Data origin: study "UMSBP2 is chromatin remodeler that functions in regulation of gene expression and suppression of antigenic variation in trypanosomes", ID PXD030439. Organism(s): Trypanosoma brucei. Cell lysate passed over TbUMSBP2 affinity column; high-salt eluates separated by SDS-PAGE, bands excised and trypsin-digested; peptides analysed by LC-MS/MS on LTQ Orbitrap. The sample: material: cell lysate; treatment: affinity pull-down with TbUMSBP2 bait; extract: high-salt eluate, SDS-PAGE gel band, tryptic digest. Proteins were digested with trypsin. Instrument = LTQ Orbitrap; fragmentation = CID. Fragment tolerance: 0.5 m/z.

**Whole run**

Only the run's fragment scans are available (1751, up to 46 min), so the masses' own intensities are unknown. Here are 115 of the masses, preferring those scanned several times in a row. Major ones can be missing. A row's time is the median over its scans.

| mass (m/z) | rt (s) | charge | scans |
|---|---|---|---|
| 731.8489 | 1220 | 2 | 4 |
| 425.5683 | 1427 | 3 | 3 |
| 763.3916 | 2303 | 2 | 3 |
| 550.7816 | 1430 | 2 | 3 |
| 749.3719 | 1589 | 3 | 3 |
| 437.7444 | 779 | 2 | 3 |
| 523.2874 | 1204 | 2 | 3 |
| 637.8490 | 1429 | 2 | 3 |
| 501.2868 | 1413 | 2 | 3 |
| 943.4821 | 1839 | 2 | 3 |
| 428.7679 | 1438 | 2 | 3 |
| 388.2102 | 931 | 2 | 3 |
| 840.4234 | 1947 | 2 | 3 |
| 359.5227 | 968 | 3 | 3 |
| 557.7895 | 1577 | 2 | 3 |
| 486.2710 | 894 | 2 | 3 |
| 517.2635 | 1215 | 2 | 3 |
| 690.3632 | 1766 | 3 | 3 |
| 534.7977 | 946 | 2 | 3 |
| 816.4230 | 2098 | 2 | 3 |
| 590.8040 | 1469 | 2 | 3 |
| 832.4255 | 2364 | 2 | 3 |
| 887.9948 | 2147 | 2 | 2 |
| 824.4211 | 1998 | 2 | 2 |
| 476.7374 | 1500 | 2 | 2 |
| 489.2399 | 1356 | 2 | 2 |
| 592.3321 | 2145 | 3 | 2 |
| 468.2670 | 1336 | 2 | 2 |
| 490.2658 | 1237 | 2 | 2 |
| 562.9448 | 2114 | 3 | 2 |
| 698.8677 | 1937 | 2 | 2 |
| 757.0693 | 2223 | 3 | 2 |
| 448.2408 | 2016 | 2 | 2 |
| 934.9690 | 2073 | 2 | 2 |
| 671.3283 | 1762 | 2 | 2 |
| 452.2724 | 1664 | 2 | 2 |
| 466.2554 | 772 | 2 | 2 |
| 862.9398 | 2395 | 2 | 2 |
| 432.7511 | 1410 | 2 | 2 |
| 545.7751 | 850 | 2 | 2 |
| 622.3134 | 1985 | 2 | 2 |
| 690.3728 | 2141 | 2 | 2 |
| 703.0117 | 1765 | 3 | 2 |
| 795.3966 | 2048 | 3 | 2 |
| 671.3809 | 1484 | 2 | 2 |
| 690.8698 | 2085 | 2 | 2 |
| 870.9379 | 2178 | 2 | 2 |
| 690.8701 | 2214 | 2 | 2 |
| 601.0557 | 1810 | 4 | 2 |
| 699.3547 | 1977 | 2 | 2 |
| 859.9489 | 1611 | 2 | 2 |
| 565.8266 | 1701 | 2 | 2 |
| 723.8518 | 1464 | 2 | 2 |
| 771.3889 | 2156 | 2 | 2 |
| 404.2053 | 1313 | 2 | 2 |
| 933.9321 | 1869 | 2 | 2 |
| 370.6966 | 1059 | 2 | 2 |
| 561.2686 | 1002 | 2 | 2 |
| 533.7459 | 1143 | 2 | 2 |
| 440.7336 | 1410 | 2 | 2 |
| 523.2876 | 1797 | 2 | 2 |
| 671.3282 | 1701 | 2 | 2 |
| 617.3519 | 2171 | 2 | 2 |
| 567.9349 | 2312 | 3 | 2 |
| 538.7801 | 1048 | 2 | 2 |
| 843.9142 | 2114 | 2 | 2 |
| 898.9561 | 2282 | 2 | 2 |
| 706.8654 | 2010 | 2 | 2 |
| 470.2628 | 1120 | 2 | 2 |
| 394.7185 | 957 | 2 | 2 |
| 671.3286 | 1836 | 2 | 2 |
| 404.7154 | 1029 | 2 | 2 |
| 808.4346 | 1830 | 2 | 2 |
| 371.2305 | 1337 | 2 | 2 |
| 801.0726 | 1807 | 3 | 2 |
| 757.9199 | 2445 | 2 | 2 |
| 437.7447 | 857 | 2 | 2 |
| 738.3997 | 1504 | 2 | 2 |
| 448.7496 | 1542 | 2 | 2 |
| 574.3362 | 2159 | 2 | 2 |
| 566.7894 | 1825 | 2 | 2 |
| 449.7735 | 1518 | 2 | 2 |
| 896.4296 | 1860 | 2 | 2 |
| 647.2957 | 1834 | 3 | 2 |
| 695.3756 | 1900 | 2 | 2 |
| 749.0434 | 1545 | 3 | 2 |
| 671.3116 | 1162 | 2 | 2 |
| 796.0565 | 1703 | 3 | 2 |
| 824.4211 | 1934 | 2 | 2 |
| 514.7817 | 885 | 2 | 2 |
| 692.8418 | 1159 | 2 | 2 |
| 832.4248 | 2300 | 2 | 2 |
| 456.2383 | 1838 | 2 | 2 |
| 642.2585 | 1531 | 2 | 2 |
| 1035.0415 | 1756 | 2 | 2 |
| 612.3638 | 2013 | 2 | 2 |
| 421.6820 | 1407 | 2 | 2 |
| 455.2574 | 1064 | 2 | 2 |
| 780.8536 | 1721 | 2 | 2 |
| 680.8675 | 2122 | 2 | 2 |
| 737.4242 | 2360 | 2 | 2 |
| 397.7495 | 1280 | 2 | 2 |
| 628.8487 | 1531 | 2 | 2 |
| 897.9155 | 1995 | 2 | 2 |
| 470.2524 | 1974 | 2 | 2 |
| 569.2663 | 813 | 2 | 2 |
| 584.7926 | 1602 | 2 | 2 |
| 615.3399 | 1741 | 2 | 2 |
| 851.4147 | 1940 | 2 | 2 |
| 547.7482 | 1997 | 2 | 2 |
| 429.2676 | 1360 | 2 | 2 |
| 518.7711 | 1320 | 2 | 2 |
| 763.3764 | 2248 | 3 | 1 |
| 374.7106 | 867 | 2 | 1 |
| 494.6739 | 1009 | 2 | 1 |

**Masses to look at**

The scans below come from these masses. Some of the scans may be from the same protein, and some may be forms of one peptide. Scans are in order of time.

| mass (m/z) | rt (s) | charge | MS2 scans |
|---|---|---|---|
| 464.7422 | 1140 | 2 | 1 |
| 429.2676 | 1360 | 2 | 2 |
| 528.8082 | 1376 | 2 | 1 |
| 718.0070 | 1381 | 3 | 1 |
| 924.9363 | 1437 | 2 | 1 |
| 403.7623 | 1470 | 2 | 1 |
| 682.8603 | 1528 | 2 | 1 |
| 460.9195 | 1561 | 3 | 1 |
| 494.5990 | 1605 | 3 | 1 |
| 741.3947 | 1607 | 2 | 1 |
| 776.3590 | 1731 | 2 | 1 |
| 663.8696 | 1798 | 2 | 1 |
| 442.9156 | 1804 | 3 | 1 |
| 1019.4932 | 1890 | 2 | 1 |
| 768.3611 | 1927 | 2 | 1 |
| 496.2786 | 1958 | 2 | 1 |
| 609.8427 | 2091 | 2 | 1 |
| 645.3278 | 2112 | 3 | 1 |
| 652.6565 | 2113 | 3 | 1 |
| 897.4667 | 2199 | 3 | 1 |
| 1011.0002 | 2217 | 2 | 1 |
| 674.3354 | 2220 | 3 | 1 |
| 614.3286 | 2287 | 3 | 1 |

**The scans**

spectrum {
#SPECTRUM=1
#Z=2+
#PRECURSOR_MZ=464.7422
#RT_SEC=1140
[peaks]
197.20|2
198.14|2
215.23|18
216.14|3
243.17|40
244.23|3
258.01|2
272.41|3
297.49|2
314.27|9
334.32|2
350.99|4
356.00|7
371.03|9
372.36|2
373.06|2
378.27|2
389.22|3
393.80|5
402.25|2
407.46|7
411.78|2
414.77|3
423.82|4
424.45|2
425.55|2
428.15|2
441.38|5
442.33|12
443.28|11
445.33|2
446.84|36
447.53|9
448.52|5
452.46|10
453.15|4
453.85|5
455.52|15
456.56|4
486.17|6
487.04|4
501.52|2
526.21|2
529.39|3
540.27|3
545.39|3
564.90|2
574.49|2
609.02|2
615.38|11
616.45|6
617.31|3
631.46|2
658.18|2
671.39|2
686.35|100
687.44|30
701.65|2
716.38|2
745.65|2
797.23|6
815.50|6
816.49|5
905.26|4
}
Match: IEAEDVPR
Probability: 99%
Source protein: carboxypeptidase Taq (Tb11.02.0100, Q386R0)
Fragment annotation:
  615.38 y5
  686.35 y6
  815.50 y7
  243.17 b2
  314.27 b3
  443.28 b4
  540.27 b5-H2O
  215.23 a2
  455.52 parent-H2O++
  687.44 y6 isotope

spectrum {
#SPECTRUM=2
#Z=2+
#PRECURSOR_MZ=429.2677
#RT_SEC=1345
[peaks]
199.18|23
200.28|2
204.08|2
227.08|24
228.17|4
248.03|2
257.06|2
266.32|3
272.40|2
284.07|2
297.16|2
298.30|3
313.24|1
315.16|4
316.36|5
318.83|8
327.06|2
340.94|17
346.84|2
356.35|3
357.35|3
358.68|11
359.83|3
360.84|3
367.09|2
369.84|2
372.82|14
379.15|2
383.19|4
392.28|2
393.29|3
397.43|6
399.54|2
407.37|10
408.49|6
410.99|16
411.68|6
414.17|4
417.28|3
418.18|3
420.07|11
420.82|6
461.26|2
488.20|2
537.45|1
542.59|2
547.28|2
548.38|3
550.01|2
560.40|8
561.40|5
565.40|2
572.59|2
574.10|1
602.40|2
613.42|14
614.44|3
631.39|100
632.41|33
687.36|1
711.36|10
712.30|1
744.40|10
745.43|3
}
Match: LLAYIHK
Probability: 99%
Source protein: Inosine-5'-monophosphate dehydrogenase (P50098)
Fragment annotation:
  397.43 y3
  560.40 y4
  631.39 y5
  744.40 y6
  372.82 y6++
  227.08 b2
  298.30 b3
  461.26 b4
  711.36 b6
  379.15 y3-H2O
  199.18 a2
  420.07 parent-H2O++
  632.41 y5 isotope
  712.30 b6 isotope
  745.43 y6 isotope

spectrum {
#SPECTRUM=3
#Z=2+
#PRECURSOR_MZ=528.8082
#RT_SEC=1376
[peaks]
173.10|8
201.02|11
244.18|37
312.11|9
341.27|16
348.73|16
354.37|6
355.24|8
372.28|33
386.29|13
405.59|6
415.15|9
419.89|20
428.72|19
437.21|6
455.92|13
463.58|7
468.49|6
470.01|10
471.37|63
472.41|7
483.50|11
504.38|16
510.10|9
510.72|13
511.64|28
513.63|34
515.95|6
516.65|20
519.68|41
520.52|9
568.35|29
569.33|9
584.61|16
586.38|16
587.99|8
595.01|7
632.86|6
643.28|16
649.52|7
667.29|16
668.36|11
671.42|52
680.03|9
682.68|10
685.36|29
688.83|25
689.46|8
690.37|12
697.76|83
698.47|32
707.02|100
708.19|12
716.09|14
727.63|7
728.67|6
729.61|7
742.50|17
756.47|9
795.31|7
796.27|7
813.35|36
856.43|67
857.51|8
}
Match: SLNASIVQPK
Probability: 99%
Source protein: carboxypeptidase Taq (Tb11.02.0100, Q386R0)
Fragment annotation:
  244.18 y2
  372.28 y3
  471.37 y4
  671.42 y6
  742.50 y7
  856.43 y8
  201.02 b2
  386.29 b4
  586.38 b6
  685.36 b7
  813.35 b8
  354.37 y3-H2O
  355.24 y3-NH3
  568.35 b6-H2O
  173.10 a2
  519.68 parent-H2O++
  472.41 y4 isotope
  857.51 y8 isotope

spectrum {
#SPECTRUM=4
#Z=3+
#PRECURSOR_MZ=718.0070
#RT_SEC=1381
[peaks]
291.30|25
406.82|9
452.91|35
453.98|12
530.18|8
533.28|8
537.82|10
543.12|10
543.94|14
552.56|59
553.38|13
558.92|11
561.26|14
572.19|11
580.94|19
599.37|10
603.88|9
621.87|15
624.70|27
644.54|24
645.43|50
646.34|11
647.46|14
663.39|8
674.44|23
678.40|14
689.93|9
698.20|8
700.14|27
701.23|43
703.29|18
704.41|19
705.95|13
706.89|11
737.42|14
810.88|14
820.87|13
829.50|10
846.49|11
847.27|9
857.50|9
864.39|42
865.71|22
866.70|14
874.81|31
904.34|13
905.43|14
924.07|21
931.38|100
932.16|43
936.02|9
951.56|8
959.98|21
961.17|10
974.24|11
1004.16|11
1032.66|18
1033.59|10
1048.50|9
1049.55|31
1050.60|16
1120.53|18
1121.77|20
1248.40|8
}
Match: M(+15.99)REIVC(+57.02)VQAGQC(+57.02)GN(+0.98)QIGSK
Probability: 60%
Could also be: M(+15.99)REIVC(+57.02)VQAGQC(+57.02)GNQ(+0.98)IGSK (confidence 35%)
Too few site-determining ions to place the modification firmly.
Source protein: Tubulin beta chain (TB927.1.2330, Q4GYY6)
Fragment annotation (first sequence):
  291.30 y3
  647.46 y6
  704.41 y7
  864.39 y8
  1049.55 y10
  1120.53 y11
  674.44 y13++
  645.43 b5
  904.34 b7
  452.91 b7++
  1032.66 b8
  552.56 b9++
  580.94 b10++
  810.88 b14++
  874.81 b15++
  931.38 b16++
  959.98 b17++
  846.49 y8-H2O
  646.34 b5 isotope
  1033.59 b8 isotope
  1050.60 y10 isotope

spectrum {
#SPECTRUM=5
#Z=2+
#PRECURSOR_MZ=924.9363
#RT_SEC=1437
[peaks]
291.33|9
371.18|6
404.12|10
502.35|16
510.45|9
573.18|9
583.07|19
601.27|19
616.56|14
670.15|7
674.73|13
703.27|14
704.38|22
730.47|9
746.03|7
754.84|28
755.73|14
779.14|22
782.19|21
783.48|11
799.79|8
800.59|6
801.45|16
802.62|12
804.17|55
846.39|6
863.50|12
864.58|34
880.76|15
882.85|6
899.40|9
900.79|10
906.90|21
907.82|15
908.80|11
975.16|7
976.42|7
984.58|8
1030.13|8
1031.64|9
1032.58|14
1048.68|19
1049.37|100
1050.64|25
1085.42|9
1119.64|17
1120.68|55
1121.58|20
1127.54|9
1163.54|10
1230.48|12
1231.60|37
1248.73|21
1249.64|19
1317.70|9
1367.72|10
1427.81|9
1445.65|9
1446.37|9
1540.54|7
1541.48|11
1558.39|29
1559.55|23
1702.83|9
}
Match: EIVC(+57.02)VQAGQC(+57.02)GN(+0.98)QIGSK
Probability: 85%
Could also be: EIVC(+57.02)VQAGQC(+57.02)GNQ(+0.98)IGSK (confidence 10%)
Too few site-determining ions to place the modification firmly.
Source protein: Tubulin beta chain (TB927.1.2330, Q4GYY6)
Fragment annotation (first sequence):
  291.33 y3
  404.12 y4
  704.38 y7
  864.58 y8
  1049.37 y10
  1120.68 y11
  1248.73 y12
  674.73 y13++
  804.17 y15++
  502.35 b4
  601.27 b5
  1317.70 b12
  1445.65 b13
  1702.83 b16
  846.39 y8-H2O
  1032.58 y10-NH3
  1231.60 y12-NH3
  783.48 b7-NH3
  1127.54 b10-H2O
  1427.81 b13-H2O
  1540.54 b14-H2O
  1121.58 y11 isotope
  1249.64 y12 isotope

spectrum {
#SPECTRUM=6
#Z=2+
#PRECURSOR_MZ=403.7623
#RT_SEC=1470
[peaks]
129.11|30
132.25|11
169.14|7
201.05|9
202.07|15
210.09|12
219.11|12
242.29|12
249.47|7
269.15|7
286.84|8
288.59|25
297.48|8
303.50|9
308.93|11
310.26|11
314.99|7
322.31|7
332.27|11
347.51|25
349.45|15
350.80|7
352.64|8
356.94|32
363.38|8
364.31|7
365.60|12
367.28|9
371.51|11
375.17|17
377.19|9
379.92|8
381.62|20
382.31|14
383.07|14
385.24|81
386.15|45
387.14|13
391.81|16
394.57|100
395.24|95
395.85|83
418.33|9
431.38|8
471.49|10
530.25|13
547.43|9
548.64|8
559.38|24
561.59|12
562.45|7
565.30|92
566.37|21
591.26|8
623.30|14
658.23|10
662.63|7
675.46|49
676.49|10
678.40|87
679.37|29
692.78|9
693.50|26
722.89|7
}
Match: KLFASKL
Probability: 98%
Source protein: Inosine-5'-monophosphate dehydrogenase (P50098)
Fragment annotation:
  132.25 y1
  418.33 y4
  565.30 y5
  678.40 y6
  242.29 b2
  547.43 b5
  675.46 b6
  530.25 b5-NH3
  394.57 parent-H2O++
  566.37 y5 isotope
  676.49 b6 isotope
  679.37 y6 isotope

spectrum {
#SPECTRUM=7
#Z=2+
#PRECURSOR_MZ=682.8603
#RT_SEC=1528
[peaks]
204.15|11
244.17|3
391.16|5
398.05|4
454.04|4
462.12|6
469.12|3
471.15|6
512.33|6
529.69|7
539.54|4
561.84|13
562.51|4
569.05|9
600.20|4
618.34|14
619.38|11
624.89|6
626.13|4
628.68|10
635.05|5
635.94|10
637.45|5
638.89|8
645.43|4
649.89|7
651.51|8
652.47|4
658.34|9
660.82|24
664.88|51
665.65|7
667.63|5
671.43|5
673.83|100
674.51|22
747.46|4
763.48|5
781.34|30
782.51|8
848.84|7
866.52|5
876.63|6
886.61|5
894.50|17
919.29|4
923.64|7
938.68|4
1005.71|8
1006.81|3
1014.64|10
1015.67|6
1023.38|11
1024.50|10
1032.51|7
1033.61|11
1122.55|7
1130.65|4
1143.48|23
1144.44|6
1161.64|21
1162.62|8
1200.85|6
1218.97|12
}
Match: ELVELYREEGK
Probability: 99%
Source protein: carboxypeptidase Taq (Tb11.02.0100, Q386R0)
Fragment annotation:
  204.15 y2
  462.12 y4
  618.34 y5
  781.34 y6
  894.50 y7
  1023.38 y8
  512.33 y8++
  1122.55 y9
  561.84 y9++
  471.15 b4
  747.46 b6
  1032.51 b8
  1161.64 b9
  763.48 y6-H2O
  886.61 b7-NH3
  1014.64 b8-H2O
  673.83 parent-H2O++
  782.51 y6 isotope
  1162.62 b9 isotope

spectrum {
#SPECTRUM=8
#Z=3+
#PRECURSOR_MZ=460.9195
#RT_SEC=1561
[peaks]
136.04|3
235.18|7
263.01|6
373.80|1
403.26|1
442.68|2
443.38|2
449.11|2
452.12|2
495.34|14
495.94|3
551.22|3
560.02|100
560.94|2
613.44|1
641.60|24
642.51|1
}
Match: VYEGQVLFNRR
Probability: 90%
Source protein: Inosine-5'-monophosphate dehydrogenase (P50098)
Fragment annotation:
  495.34 y8++
  560.02 y9++
  641.60 y10++
  263.01 b2
  235.18 a2
  136.04 Imm-Y

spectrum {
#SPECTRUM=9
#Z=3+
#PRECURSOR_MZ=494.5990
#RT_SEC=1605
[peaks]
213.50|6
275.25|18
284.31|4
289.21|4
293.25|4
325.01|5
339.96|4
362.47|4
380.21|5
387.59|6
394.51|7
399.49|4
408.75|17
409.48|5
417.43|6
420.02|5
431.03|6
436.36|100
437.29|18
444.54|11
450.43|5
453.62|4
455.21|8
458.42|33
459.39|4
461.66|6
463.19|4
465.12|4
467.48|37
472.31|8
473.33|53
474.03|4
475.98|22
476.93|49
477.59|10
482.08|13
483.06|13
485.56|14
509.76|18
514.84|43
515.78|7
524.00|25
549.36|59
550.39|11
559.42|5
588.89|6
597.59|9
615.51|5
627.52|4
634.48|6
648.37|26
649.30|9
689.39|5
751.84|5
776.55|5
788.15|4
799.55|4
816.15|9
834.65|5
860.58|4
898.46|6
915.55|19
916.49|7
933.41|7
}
Match: EKVYEGQVLFNR
Probability: 99%
Source protein: Inosine-5'-monophosphate dehydrogenase (P50098)
Fragment annotation:
  289.21 y2
  436.36 y3
  549.36 y4
  275.25 y4++
  648.37 y5
  776.55 y6
  482.08 y8++
  933.41 b8
  467.48 b8++
  524.00 b9++
  597.59 b10++
  915.55 b8-H2O
  458.42 b8-H2O++
  514.84 b9-H2O++
  408.75 b7-H2O++ or y7-NH3++
  437.29 y3 isotope
  550.39 y4 isotope

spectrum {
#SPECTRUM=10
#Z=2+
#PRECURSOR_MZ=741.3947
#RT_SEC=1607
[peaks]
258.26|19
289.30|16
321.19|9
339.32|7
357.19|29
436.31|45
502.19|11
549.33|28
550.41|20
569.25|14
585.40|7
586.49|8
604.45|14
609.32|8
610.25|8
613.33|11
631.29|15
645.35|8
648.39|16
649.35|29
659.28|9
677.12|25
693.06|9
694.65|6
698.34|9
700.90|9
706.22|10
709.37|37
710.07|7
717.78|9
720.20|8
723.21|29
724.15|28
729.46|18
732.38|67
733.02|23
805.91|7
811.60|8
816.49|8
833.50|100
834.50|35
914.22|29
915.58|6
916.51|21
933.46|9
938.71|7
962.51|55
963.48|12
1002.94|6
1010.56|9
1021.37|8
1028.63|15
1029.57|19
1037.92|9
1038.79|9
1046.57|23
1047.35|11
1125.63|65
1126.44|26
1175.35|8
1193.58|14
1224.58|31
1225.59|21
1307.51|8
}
Same neutral mass as scan 9, at another charge and at about the same time. The peaks in common include scan 9's b8, y2, y3, y4 and y5.
Match: EKVYEGQVLFNR
Probability: 99%
Source protein: Inosine-5'-monophosphate dehydrogenase (P50098)
Fragment annotation:
  289.30 y2
  436.31 y3
  549.33 y4
  648.39 y5
  833.50 y7
  962.51 y8
  1125.63 y9
  1224.58 y10
  677.12 y11++
  258.26 b2
  357.19 b3
  649.35 b5
  706.22 b6
  933.46 b8
  1046.57 b9
  1193.58 b10
  339.32 b3-H2O
  502.19 b4-H2O
  631.29 b5-H2O
  915.58 b8-H2O
  916.51 b8-NH3
  1028.63 b9-H2O
  1029.57 b9-NH3
  732.38 parent-H2O++
  963.48 y8 isotope
  1126.44 y9 isotope
  1225.59 y10 isotope

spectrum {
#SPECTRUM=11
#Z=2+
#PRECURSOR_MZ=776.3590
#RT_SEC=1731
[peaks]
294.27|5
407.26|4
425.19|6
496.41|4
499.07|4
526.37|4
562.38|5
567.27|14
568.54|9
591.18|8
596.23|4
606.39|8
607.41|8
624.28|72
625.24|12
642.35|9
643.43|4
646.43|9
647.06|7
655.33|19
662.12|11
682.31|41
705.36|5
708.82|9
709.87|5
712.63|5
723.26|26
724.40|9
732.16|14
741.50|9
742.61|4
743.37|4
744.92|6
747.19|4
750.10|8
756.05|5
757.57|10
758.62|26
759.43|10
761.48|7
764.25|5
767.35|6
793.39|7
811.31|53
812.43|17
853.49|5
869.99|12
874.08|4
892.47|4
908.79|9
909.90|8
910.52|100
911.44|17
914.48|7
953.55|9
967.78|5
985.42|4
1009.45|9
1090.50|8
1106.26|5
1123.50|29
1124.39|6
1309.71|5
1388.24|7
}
Match: ELGENVVEDC(+57.02)LM(+15.99)K
Probability: 99%
Source protein: carboxypeptidase Taq (Tb11.02.0100, Q386R0)
Fragment annotation:
  294.27 y2
  407.26 y3
  567.27 y4
  682.31 y5
  811.31 y6
  910.52 y7
  1009.45 y8
  1123.50 y9
  562.38 y9++
  1309.71 y11
  655.33 y11++
  642.35 b6
  741.50 b7
  985.42 b9
  793.39 y6-H2O
  892.47 y7-H2O
  646.43 y11-H2O++
  624.28 b6-H2O
  853.49 b8-NH3
  767.35 parent-H2O++
  643.43 b6 isotope
  742.61 b7 isotope
  812.43 y6 isotope
  911.44 y7 isotope
  1124.39 y9 isotope

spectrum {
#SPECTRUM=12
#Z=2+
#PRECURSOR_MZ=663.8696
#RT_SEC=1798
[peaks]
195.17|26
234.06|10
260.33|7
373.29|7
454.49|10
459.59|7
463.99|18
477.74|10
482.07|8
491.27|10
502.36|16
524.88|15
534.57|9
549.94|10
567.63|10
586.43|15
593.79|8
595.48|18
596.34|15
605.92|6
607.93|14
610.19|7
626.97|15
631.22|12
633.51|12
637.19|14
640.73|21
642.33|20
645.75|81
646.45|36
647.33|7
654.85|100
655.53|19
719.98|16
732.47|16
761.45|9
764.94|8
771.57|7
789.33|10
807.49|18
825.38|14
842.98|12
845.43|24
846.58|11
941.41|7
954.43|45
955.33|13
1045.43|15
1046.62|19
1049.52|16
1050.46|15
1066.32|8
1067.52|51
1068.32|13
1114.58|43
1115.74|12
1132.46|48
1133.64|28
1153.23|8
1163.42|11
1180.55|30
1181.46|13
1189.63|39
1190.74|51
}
Match: HGSSLLTEELIK
Probability: 99%
Source protein: carboxypeptidase Taq (Tb11.02.0100, Q386R0)
Fragment annotation:
  260.33 y2
  373.29 y3
  502.36 y4
  631.22 y5
  732.47 y6
  845.43 y7
  1045.43 y9
  1132.46 y10
  1189.63 y11
  195.17 b2
  482.07 b5
  825.38 b8
  954.43 b9
  1067.52 b10
  1180.55 b11
  941.41 y8-NH3
  807.49 b8-H2O
  1049.52 b10-H2O
  595.48 y11++ or b6
  654.85 parent-H2O++
  846.58 y7 isotope
  955.33 b9 isotope
  1068.32 b10 isotope
  1133.64 y10 isotope
  1181.46 b11 isotope

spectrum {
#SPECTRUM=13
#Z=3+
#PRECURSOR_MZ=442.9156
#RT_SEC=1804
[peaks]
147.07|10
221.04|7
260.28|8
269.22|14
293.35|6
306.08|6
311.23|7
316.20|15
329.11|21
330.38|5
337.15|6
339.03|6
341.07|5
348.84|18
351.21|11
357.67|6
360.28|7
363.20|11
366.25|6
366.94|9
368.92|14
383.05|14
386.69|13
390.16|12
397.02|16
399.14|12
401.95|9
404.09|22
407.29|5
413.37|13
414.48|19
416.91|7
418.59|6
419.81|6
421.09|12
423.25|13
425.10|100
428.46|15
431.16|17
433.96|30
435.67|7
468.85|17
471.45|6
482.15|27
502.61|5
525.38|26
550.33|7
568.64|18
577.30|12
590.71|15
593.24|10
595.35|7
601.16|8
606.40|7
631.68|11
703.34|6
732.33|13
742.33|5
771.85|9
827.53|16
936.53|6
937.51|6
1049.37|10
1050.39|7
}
Same neutral mass as scan 12, at another charge and at about the same time. Recurring here: scan 12's b5, y2 and y6.
Match: HGSSLLTEELIK
Probability: 99%
Source protein: carboxypeptidase Taq (Tb11.02.0100, Q386R0)
Fragment annotation:
  147.07 y1
  260.28 y2
  316.20 y5++
  732.33 y6
  366.94 y6++
  423.25 y7++
  368.92 b4
  482.15 b5
  348.84 b7++
  413.37 b8++
  590.71 b11++
  357.67 y6-H2O++
  577.30 b6-H2O
  468.85 b9-H2O++
  525.38 b10-H2O++
  341.07 a4

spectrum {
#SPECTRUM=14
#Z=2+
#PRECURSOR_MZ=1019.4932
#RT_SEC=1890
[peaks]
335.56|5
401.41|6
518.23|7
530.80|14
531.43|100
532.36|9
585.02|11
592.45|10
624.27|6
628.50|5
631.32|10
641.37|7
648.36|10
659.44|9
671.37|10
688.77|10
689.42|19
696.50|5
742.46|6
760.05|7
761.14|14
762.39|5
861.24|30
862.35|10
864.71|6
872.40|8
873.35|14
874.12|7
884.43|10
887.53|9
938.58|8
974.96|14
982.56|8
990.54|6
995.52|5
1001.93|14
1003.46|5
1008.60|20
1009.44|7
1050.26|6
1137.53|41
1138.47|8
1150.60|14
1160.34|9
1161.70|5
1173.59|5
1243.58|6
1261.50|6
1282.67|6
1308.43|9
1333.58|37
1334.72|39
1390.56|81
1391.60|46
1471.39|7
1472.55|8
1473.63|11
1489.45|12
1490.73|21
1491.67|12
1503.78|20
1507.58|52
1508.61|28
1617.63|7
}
Match: YEQNLGPVEFTTQPVC(+57.02)R
Probability: 99%
Source protein: carboxypeptidase Taq (Tb11.02.0100, Q386R0)
Fragment annotation:
  531.43 y4
  659.44 y5
  861.24 y7
  1008.60 y8
  1137.53 y9
  1333.58 y11
  1390.56 y12
  1503.78 y13
  1617.63 y14
  648.36 b5
  1507.58 b13
  641.37 y5-H2O
  742.46 y6-H2O
  990.54 y8-H2O
  518.23 b4-NH3
  631.32 b5-NH3
  884.43 b8-NH3
  1160.34 b10-NH3
  1261.50 b11-NH3
  1490.73 b13-NH3
  873.35 y15++ or a8
  532.36 y4 isotope
  862.35 y7 isotope
  1009.44 y8 isotope
  1138.47 y9 isotope
  1391.60 y12 isotope
  1491.67 b13-NH3 isotope
  1508.61 b13 isotope

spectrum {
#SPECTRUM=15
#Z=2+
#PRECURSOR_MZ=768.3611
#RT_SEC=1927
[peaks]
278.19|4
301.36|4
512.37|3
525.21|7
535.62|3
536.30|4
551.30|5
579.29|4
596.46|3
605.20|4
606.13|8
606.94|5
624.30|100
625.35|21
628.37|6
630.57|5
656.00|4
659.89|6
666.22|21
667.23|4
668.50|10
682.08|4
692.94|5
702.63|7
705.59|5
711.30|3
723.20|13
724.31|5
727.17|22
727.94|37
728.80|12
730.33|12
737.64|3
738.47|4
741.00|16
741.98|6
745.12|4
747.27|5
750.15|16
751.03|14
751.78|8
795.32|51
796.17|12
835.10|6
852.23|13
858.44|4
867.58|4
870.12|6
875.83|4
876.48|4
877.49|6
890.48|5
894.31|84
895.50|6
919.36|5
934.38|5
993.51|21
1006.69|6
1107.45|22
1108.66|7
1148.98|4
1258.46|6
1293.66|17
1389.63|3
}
Against scan 11, the neutral mass is about 16.00 Da lighter. Shifted by that mass: that scan's y2 to 278.19, y4 to 551.30, y5 to 666.22, y6 to 795.32, y7 to 894.31.
Match: ELGENVVEDC(+57.02)LMK
Probability: 99%
Source protein: carboxypeptidase Taq (Tb11.02.0100, Q386R0)
Fragment annotation:
  278.19 y2
  551.30 y4
  666.22 y5
  795.32 y6
  894.31 y7
  993.51 y8
  1107.45 y9
  1293.66 y11
  1258.46 b11
  525.21 b5-H2O
  624.30 b6-H2O
  723.20 b7-H2O
  852.23 b8-H2O
  625.35 b6-H2O isotope
  667.23 y5 isotope
  796.17 y6 isotope
  895.50 y7 isotope

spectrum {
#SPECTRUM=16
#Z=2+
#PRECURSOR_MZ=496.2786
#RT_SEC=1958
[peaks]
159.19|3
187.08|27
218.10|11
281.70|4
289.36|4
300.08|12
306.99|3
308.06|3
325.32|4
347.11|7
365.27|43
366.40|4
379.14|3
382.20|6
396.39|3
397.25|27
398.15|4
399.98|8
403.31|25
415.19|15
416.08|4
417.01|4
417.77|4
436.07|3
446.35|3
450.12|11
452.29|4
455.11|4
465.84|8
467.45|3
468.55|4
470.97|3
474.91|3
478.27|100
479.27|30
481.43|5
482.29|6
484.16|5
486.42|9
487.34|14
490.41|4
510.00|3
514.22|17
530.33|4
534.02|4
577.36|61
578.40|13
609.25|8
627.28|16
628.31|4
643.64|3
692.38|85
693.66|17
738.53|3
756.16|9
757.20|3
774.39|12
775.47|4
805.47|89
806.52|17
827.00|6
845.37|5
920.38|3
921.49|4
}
Match: ADLDVIFAK
Probability: 99%
Source protein: carboxypeptidase Taq (Tb11.02.0100, Q386R0)
Fragment annotation:
  218.10 y2
  365.27 y3
  478.27 y4
  577.36 y5
  692.38 y6
  805.47 y7
  403.31 y7++
  187.08 b2
  300.08 b3
  415.19 b4
  514.22 b5
  627.28 b6
  774.39 b7
  845.37 b8
  397.25 b4-H2O
  609.25 b6-H2O
  159.19 a2
  487.34 parent-H2O++
  366.40 y3 isotope
  398.15 b4-H2O isotope
  416.08 b4 isotope
  479.27 y4 isotope
  578.40 y5 isotope
  628.31 b6 isotope
  775.47 b7 isotope
  806.52 y7 isotope

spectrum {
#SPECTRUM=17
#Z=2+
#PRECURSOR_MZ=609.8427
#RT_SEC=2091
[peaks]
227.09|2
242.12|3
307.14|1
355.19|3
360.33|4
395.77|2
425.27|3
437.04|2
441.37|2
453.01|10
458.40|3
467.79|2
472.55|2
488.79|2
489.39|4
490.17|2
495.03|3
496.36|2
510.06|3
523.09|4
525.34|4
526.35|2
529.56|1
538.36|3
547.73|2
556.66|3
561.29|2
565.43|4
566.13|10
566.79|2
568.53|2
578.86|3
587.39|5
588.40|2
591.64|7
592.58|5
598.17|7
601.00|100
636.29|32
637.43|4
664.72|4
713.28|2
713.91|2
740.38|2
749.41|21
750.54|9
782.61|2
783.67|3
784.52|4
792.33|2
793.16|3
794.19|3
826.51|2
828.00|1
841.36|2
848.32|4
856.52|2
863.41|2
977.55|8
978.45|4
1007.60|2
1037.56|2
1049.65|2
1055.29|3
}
Match: QLDIIFENVK
Probability: 99%
Source protein: carboxypeptidase Taq (Tb11.02.0100, Q386R0)
Fragment annotation:
  360.33 y3
  636.29 y5
  749.41 y6
  977.55 y8
  242.12 b2
  453.01 b4-NH3
  565.43 b5-H2O
  566.13 b5-NH3
  841.36 b7-H2O
  601.00 parent-H2O++
  637.43 y5 isotope
  750.54 y6 isotope
  978.45 y8 isotope

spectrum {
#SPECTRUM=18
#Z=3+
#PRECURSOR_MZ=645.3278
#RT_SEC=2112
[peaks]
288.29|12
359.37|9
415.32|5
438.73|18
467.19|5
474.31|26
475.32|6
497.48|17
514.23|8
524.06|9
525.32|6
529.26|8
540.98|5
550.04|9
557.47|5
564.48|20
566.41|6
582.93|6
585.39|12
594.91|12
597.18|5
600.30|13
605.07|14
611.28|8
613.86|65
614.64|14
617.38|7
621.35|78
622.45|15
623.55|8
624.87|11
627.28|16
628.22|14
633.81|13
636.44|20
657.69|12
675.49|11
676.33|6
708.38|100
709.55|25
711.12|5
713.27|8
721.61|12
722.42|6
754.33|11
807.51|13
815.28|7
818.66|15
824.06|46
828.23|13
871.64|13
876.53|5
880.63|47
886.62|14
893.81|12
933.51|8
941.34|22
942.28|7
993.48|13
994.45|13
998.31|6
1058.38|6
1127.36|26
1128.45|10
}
Match: GLQQSAQDIGEVSFDAIR
Probability: 99%
Source protein: Inosine-5'-monophosphate dehydrogenase (P50098)
Fragment annotation:
  288.29 y2
  359.37 y3
  474.31 y4
  621.35 y5
  708.38 y6
  807.51 y7
  993.48 y9
  497.48 y9++
  611.28 y11++
  675.49 y12++
  711.12 y13++
  754.33 y14++
  818.66 y15++
  514.23 b5
  585.39 b6
  713.27 b7
  941.34 b9
  564.48 b11++
  613.86 b12++
  824.06 b16++
  880.63 b17++
  871.64 b17-H2O++
  475.32 y4 isotope
  622.45 y5 isotope
  709.55 y6 isotope
  942.28 b9 isotope

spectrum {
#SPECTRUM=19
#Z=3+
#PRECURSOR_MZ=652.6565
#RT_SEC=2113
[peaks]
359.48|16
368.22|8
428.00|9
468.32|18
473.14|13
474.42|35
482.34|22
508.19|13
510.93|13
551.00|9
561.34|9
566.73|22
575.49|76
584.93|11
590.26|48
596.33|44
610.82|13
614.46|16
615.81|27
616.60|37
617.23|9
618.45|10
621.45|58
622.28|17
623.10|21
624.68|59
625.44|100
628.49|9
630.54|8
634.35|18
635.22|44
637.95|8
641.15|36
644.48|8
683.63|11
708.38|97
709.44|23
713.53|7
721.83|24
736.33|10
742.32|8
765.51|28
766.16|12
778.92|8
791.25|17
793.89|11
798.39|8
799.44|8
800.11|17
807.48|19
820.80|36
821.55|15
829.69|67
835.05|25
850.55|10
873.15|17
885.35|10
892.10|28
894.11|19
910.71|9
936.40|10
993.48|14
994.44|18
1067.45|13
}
Against scan 18, the neutral mass is about 21.99 Da heavier. Shared peaks include that scan's y3, y4, y5, y6, y7 and y9. Shifted by that mass, divided by the ion's charge: scan 18's b11++ to 575.49, b12++ to 624.68, b16++ to 835.05, y13++ to 721.83, y14++ to 765.51.
Match: GLQQSAQDIGEVSFDAIR with a sodium ion in place of a proton (+21.982 Da); the site is not settled
Probability: 90%
Source protein: Inosine-5'-monophosphate dehydrogenase (P50098)
Fragment annotation:
  359.48 y3
  474.42 y4
  621.45 y5
  708.38 y6
  807.48 y7
  936.40 y8
  993.48 y9
  721.83 y13++
  765.51 y14++
  829.69 y15++
  850.55 b8
  482.34 b9++
  510.93 b10++
  575.49 b11++
  624.68 b12++
  835.05 b16++
  709.44 y6 isotope

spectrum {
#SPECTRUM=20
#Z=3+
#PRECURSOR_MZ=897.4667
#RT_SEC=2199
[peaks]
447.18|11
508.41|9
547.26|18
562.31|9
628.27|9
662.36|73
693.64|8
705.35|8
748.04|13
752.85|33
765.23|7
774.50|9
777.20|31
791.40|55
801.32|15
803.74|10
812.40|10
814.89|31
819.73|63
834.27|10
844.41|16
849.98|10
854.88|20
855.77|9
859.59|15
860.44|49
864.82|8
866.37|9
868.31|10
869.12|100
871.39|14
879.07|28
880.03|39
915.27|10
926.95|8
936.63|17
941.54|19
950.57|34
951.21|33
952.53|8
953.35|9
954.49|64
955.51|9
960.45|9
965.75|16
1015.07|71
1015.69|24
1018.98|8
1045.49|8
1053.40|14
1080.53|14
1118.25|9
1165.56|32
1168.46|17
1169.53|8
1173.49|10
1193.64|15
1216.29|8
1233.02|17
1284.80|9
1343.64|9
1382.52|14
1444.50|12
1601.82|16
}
Match: LLAGTTGVHPYEALVDVYEPGM(+15.99)TLK
Probability: 90%
Source protein: carboxypeptidase Taq (Tb11.02.0100, Q386R0)
Fragment annotation:
  508.41 y4
  662.36 y6
  791.40 y7
  954.49 y8
  1053.40 y9
  1118.25 y20++
  1233.02 y23++
  819.73 b16++
  869.12 b17++
  950.57 b18++
  1015.07 b19++
  1165.56 b22++
  1216.29 b23++
  547.26 y5-H2O
  752.85 b15-H2O++
  941.54 b18-H2O++
  1168.46 y10 or y21++
  955.51 y8 isotope

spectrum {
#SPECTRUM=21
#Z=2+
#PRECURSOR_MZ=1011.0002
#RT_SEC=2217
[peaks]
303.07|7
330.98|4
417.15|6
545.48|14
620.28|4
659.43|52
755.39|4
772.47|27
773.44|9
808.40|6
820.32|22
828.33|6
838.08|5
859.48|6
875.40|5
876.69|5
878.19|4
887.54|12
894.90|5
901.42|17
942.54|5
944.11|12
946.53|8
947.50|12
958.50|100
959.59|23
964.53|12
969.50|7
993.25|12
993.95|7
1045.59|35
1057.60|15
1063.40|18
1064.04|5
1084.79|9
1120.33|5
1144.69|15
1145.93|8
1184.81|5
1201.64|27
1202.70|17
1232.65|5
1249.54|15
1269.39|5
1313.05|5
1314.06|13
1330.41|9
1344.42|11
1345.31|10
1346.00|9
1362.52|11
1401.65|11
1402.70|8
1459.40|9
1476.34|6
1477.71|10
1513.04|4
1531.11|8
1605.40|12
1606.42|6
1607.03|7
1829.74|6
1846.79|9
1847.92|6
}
Match: TFIEEAEGSVGELNELQR
Probability: 99%
Source protein: carboxypeptidase Taq (Tb11.02.0100, Q386R0)
Fragment annotation:
  303.07 y2
  545.48 y4
  659.43 y5
  772.47 y6
  901.42 y7
  958.50 y8
  1057.60 y9
  1144.69 y10
  1201.64 y11
  1330.41 y12
  1401.65 y13
  620.28 b5
  820.32 b7
  964.53 b9
  1063.40 b10
  1120.33 b11
  1249.54 b12
  1362.52 b13
  1846.79 b17
  755.39 y6-NH3
  859.48 b8-H2O
  946.53 b9-H2O
  1045.59 b10-H2O
  1829.74 b17-NH3
  773.44 y6 isotope
  959.59 y8 isotope
  1202.70 y11 isotope
  1402.70 y13 isotope
  1847.92 b17 isotope

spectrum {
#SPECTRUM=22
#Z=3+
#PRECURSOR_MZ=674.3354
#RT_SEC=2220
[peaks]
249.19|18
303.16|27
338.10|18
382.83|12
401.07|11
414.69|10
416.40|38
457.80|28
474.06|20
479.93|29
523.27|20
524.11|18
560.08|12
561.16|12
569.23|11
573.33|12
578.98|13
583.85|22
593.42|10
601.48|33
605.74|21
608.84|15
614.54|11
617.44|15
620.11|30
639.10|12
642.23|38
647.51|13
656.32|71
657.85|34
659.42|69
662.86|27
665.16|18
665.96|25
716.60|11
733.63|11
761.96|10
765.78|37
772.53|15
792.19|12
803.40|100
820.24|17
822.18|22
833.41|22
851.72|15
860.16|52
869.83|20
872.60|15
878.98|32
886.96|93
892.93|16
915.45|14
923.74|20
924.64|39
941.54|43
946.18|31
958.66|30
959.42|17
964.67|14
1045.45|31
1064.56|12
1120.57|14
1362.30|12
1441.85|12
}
The same neutral mass as scan 21, at another charge and at about the same time. Shared peaks include that scan's b5, b7, b9, b11, y2, y5, y6 and y8.
Match: TFIEEAEGSVGELNELQR
Probability: 99%
Source protein: carboxypeptidase Taq (Tb11.02.0100, Q386R0)
Fragment annotation:
  303.16 y2
  416.40 y3
  659.42 y5
  772.53 y6
  958.66 y8
  479.93 y8++
  601.48 y11++
  665.96 y12++
  765.78 y14++
  886.96 y16++
  249.19 b2
  620.11 b5
  820.24 b7
  964.67 b9
  1120.57 b11
  561.16 b11++
  803.40 b15++
  860.16 b16++
  941.54 y8-NH3
  523.27 b10-H2O++

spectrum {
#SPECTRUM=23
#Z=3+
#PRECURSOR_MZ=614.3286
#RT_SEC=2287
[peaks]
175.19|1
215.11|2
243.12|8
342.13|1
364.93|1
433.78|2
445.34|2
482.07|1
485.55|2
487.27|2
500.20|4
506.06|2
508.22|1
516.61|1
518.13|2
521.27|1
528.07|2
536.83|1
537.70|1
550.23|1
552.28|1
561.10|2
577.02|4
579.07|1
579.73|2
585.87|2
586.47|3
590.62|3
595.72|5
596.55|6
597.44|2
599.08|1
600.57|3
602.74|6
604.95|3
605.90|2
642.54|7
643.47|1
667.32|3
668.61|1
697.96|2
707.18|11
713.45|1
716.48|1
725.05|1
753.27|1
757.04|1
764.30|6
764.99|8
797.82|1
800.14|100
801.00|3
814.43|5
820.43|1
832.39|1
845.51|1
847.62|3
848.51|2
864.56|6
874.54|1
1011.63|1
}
Match: IEADELC(+57.02)YPLHVILR
Probability: 99%
Source protein: carboxypeptidase Taq (Tb11.02.0100, Q386R0)
Fragment annotation:
  500.20 y4
  847.62 y7
  585.87 y9++
  642.54 y10++
  707.18 y11++
  764.30 y12++
  800.14 y13++
  864.56 y14++
  243.12 b2
  602.74 b10++
  697.96 y11-H2O++
  848.51 y7 isotope

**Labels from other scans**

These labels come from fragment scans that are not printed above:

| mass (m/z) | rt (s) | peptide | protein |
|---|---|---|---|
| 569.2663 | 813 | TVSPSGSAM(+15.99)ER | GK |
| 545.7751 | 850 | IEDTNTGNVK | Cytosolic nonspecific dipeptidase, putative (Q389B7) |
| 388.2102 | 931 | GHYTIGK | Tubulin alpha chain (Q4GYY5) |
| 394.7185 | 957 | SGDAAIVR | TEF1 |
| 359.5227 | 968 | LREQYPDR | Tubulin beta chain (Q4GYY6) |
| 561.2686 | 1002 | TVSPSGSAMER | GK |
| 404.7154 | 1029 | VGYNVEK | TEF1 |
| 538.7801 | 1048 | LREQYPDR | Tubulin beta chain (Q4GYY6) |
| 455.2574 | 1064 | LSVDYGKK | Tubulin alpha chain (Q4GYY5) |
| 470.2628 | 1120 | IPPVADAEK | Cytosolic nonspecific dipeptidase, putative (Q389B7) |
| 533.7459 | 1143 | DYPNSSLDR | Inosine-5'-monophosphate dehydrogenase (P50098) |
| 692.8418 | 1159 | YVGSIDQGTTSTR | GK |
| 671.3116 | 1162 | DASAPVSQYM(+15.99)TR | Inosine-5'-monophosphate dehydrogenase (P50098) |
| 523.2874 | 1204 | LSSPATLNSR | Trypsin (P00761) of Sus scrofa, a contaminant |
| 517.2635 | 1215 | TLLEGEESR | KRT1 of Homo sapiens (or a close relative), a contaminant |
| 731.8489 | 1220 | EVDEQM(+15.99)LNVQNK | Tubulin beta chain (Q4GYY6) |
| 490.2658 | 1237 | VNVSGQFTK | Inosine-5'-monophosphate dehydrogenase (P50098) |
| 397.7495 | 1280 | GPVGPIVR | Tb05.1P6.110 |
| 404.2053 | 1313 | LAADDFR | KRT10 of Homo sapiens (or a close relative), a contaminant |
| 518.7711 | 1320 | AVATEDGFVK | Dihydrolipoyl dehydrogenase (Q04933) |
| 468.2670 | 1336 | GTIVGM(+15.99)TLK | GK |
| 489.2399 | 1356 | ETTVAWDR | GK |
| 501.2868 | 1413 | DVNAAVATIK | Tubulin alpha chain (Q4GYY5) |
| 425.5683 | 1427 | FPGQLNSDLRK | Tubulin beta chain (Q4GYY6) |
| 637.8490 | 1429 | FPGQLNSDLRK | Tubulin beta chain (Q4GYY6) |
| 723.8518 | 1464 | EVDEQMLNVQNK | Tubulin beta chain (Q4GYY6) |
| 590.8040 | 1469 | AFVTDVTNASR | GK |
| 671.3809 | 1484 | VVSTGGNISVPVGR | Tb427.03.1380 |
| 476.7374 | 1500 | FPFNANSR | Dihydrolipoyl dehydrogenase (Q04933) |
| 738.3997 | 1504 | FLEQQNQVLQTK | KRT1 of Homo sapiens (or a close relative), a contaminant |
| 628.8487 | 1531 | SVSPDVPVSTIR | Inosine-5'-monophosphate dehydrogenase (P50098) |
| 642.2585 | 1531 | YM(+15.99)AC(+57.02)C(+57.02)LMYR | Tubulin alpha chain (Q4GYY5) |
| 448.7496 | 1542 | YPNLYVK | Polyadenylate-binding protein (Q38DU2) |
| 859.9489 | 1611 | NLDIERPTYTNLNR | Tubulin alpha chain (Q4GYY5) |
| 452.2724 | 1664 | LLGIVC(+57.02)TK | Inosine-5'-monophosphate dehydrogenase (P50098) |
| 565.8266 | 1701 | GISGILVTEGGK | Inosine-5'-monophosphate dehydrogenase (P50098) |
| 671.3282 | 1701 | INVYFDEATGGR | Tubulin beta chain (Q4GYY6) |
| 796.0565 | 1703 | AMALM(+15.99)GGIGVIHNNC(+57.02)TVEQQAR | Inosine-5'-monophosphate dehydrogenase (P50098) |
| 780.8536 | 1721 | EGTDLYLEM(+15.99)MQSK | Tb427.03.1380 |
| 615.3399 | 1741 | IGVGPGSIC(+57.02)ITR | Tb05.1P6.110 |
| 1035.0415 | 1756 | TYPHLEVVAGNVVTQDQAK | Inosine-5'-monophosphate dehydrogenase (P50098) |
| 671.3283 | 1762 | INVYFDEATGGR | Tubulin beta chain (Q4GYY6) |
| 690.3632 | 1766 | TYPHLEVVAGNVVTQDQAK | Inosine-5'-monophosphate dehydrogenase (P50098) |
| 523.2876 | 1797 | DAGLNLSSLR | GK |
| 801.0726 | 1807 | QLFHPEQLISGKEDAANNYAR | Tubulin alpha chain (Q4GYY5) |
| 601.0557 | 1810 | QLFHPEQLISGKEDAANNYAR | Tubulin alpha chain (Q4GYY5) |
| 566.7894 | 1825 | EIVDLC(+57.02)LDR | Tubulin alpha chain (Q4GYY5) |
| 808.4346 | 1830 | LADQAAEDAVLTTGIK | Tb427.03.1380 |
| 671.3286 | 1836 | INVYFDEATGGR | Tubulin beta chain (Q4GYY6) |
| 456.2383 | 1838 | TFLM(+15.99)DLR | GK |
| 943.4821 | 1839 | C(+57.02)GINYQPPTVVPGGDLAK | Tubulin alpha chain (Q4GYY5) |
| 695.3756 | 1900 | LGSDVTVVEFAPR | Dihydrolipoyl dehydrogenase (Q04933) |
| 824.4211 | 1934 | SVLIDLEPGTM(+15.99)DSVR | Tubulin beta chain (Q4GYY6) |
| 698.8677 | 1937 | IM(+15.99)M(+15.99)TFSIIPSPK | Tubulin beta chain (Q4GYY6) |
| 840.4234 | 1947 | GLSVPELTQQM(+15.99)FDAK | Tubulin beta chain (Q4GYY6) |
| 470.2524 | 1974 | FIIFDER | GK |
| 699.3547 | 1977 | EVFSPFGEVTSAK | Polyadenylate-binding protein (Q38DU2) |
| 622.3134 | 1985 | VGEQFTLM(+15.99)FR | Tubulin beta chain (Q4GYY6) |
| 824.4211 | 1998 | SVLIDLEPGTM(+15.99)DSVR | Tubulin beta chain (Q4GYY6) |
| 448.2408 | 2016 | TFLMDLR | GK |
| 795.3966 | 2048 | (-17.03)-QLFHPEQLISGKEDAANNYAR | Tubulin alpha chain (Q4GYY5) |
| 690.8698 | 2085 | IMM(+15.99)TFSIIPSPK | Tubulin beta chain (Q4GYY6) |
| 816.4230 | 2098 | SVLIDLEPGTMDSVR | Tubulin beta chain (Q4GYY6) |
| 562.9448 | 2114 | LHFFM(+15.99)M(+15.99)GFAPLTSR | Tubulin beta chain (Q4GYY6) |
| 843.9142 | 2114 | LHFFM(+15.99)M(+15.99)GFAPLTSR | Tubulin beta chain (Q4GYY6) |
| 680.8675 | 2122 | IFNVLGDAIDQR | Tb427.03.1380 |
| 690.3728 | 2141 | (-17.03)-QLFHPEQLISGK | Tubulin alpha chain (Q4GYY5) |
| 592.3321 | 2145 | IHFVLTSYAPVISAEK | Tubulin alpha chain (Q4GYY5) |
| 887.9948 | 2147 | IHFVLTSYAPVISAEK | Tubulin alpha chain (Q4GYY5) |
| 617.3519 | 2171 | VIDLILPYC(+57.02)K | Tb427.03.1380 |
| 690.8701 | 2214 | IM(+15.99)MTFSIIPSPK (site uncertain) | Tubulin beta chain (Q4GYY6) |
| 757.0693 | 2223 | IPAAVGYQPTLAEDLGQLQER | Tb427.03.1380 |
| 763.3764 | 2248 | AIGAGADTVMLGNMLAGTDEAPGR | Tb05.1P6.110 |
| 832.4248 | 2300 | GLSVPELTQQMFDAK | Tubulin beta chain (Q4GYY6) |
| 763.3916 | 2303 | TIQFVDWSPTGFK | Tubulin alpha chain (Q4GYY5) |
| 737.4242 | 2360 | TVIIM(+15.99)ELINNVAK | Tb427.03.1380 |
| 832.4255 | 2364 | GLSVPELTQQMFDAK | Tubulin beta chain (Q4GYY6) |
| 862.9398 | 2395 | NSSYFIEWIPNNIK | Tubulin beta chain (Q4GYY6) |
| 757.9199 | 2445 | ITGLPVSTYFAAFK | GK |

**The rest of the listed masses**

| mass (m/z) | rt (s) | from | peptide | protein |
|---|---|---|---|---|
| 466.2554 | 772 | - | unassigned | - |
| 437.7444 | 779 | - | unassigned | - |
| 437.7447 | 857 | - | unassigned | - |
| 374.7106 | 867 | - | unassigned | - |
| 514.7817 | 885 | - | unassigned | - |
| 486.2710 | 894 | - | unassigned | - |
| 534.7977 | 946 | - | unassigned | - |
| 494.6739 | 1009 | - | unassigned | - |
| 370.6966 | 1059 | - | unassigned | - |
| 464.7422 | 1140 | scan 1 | IEAEDVPR | carboxypeptidase Taq (Q386R0) |
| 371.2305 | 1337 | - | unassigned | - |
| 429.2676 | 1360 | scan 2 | LLAYIHK | Inosine-5'-monophosphate dehydrogenase (P50098) |
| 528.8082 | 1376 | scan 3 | SLNASIVQPK | carboxypeptidase Taq (Q386R0) |
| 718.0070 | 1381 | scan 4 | M(+15.99)REIVC(+57.02)VQAGQC(+57.02)GN(+0.98)QIGSK (site uncertain) | Tubulin beta chain (Q4GYY6) |
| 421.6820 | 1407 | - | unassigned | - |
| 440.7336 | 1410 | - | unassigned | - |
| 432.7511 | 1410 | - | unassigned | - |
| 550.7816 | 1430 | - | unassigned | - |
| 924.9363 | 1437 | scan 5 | EIVC(+57.02)VQAGQC(+57.02)GN(+0.98)QIGSK (site uncertain) | Tubulin beta chain (Q4GYY6) |
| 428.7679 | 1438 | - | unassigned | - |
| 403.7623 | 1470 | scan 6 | KLFASKL | Inosine-5'-monophosphate dehydrogenase (P50098) |
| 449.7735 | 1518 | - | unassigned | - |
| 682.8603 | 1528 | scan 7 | ELVELYREEGK | carboxypeptidase Taq (Q386R0) |
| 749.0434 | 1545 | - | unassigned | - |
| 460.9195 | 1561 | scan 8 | VYEGQVLFNRR | Inosine-5'-monophosphate dehydrogenase (P50098) |
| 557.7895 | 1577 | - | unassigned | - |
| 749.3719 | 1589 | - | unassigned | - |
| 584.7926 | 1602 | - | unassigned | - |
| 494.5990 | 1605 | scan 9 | EKVYEGQVLFNR | Inosine-5'-monophosphate dehydrogenase (P50098) |
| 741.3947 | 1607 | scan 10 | EKVYEGQVLFNR | Inosine-5'-monophosphate dehydrogenase (P50098) |
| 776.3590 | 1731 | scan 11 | ELGENVVEDC(+57.02)LM(+15.99)K | carboxypeptidase Taq (Q386R0) |
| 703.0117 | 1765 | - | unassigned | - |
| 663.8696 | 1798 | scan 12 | HGSSLLTEELIK | carboxypeptidase Taq (Q386R0) |
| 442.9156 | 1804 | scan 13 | HGSSLLTEELIK | carboxypeptidase Taq (Q386R0) |
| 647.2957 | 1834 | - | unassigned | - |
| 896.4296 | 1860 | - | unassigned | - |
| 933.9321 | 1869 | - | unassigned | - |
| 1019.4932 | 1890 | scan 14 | YEQNLGPVEFTTQPVC(+57.02)R | carboxypeptidase Taq (Q386R0) |
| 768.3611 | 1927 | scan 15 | ELGENVVEDC(+57.02)LMK | carboxypeptidase Taq (Q386R0) |
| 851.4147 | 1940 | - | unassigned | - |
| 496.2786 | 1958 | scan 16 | ADLDVIFAK | carboxypeptidase Taq (Q386R0) |
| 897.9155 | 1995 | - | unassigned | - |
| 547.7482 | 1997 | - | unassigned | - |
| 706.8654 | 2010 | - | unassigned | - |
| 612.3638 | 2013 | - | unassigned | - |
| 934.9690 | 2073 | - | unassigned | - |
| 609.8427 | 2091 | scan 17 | QLDIIFENVK | carboxypeptidase Taq (Q386R0) |
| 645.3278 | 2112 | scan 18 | GLQQSAQDIGEVSFDAIR | Inosine-5'-monophosphate dehydrogenase (P50098) |
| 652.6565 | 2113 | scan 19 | GLQQSAQDIGEVSFDAIR, carrying a sodium ion in place of a proton (+21.982 Da) at an undetermined site | Inosine-5'-monophosphate dehydrogenase (P50098) |
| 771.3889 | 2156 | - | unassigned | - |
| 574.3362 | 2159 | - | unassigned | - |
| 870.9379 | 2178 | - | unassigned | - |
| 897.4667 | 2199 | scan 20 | LLAGTTGVHPYEALVDVYEPGM(+15.99)TLK | carboxypeptidase Taq (Q386R0) |
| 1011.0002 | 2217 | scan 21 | TFIEEAEGSVGELNELQR | carboxypeptidase Taq (Q386R0) |
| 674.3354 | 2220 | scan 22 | TFIEEAEGSVGELNELQR | carboxypeptidase Taq (Q386R0) |
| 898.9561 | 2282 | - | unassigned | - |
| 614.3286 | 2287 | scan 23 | IEADELC(+57.02)YPLHVILR | carboxypeptidase Taq (Q386R0) |
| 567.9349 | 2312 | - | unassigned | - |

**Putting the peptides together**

- Scans 1, 3, 7, 11, 12, 13, 14, 15, 16, 17, 20, 21, 22 and 23: 11 peptides of carboxypeptidase Taq (Tb11.02.0100, Q386R0). These scans cover residues 62-79, 132-177, 193-202, 272-288, 349-363, 375-382, 438-459 and 467-478 of its 503 residues.
- Scans 2, 6, 8, 9, 10, 18 and 19: 5 peptides of Inosine-5'-monophosphate dehydrogenase (P50098). These scans cover residues 450-487 and 506-512 of its 512 residues.
- Scans 4 and 5: 2 peptides of Tubulin beta chain (TB927.1.2330, Q4GYY6). These scans cover residues 1-19 of its 442 residues.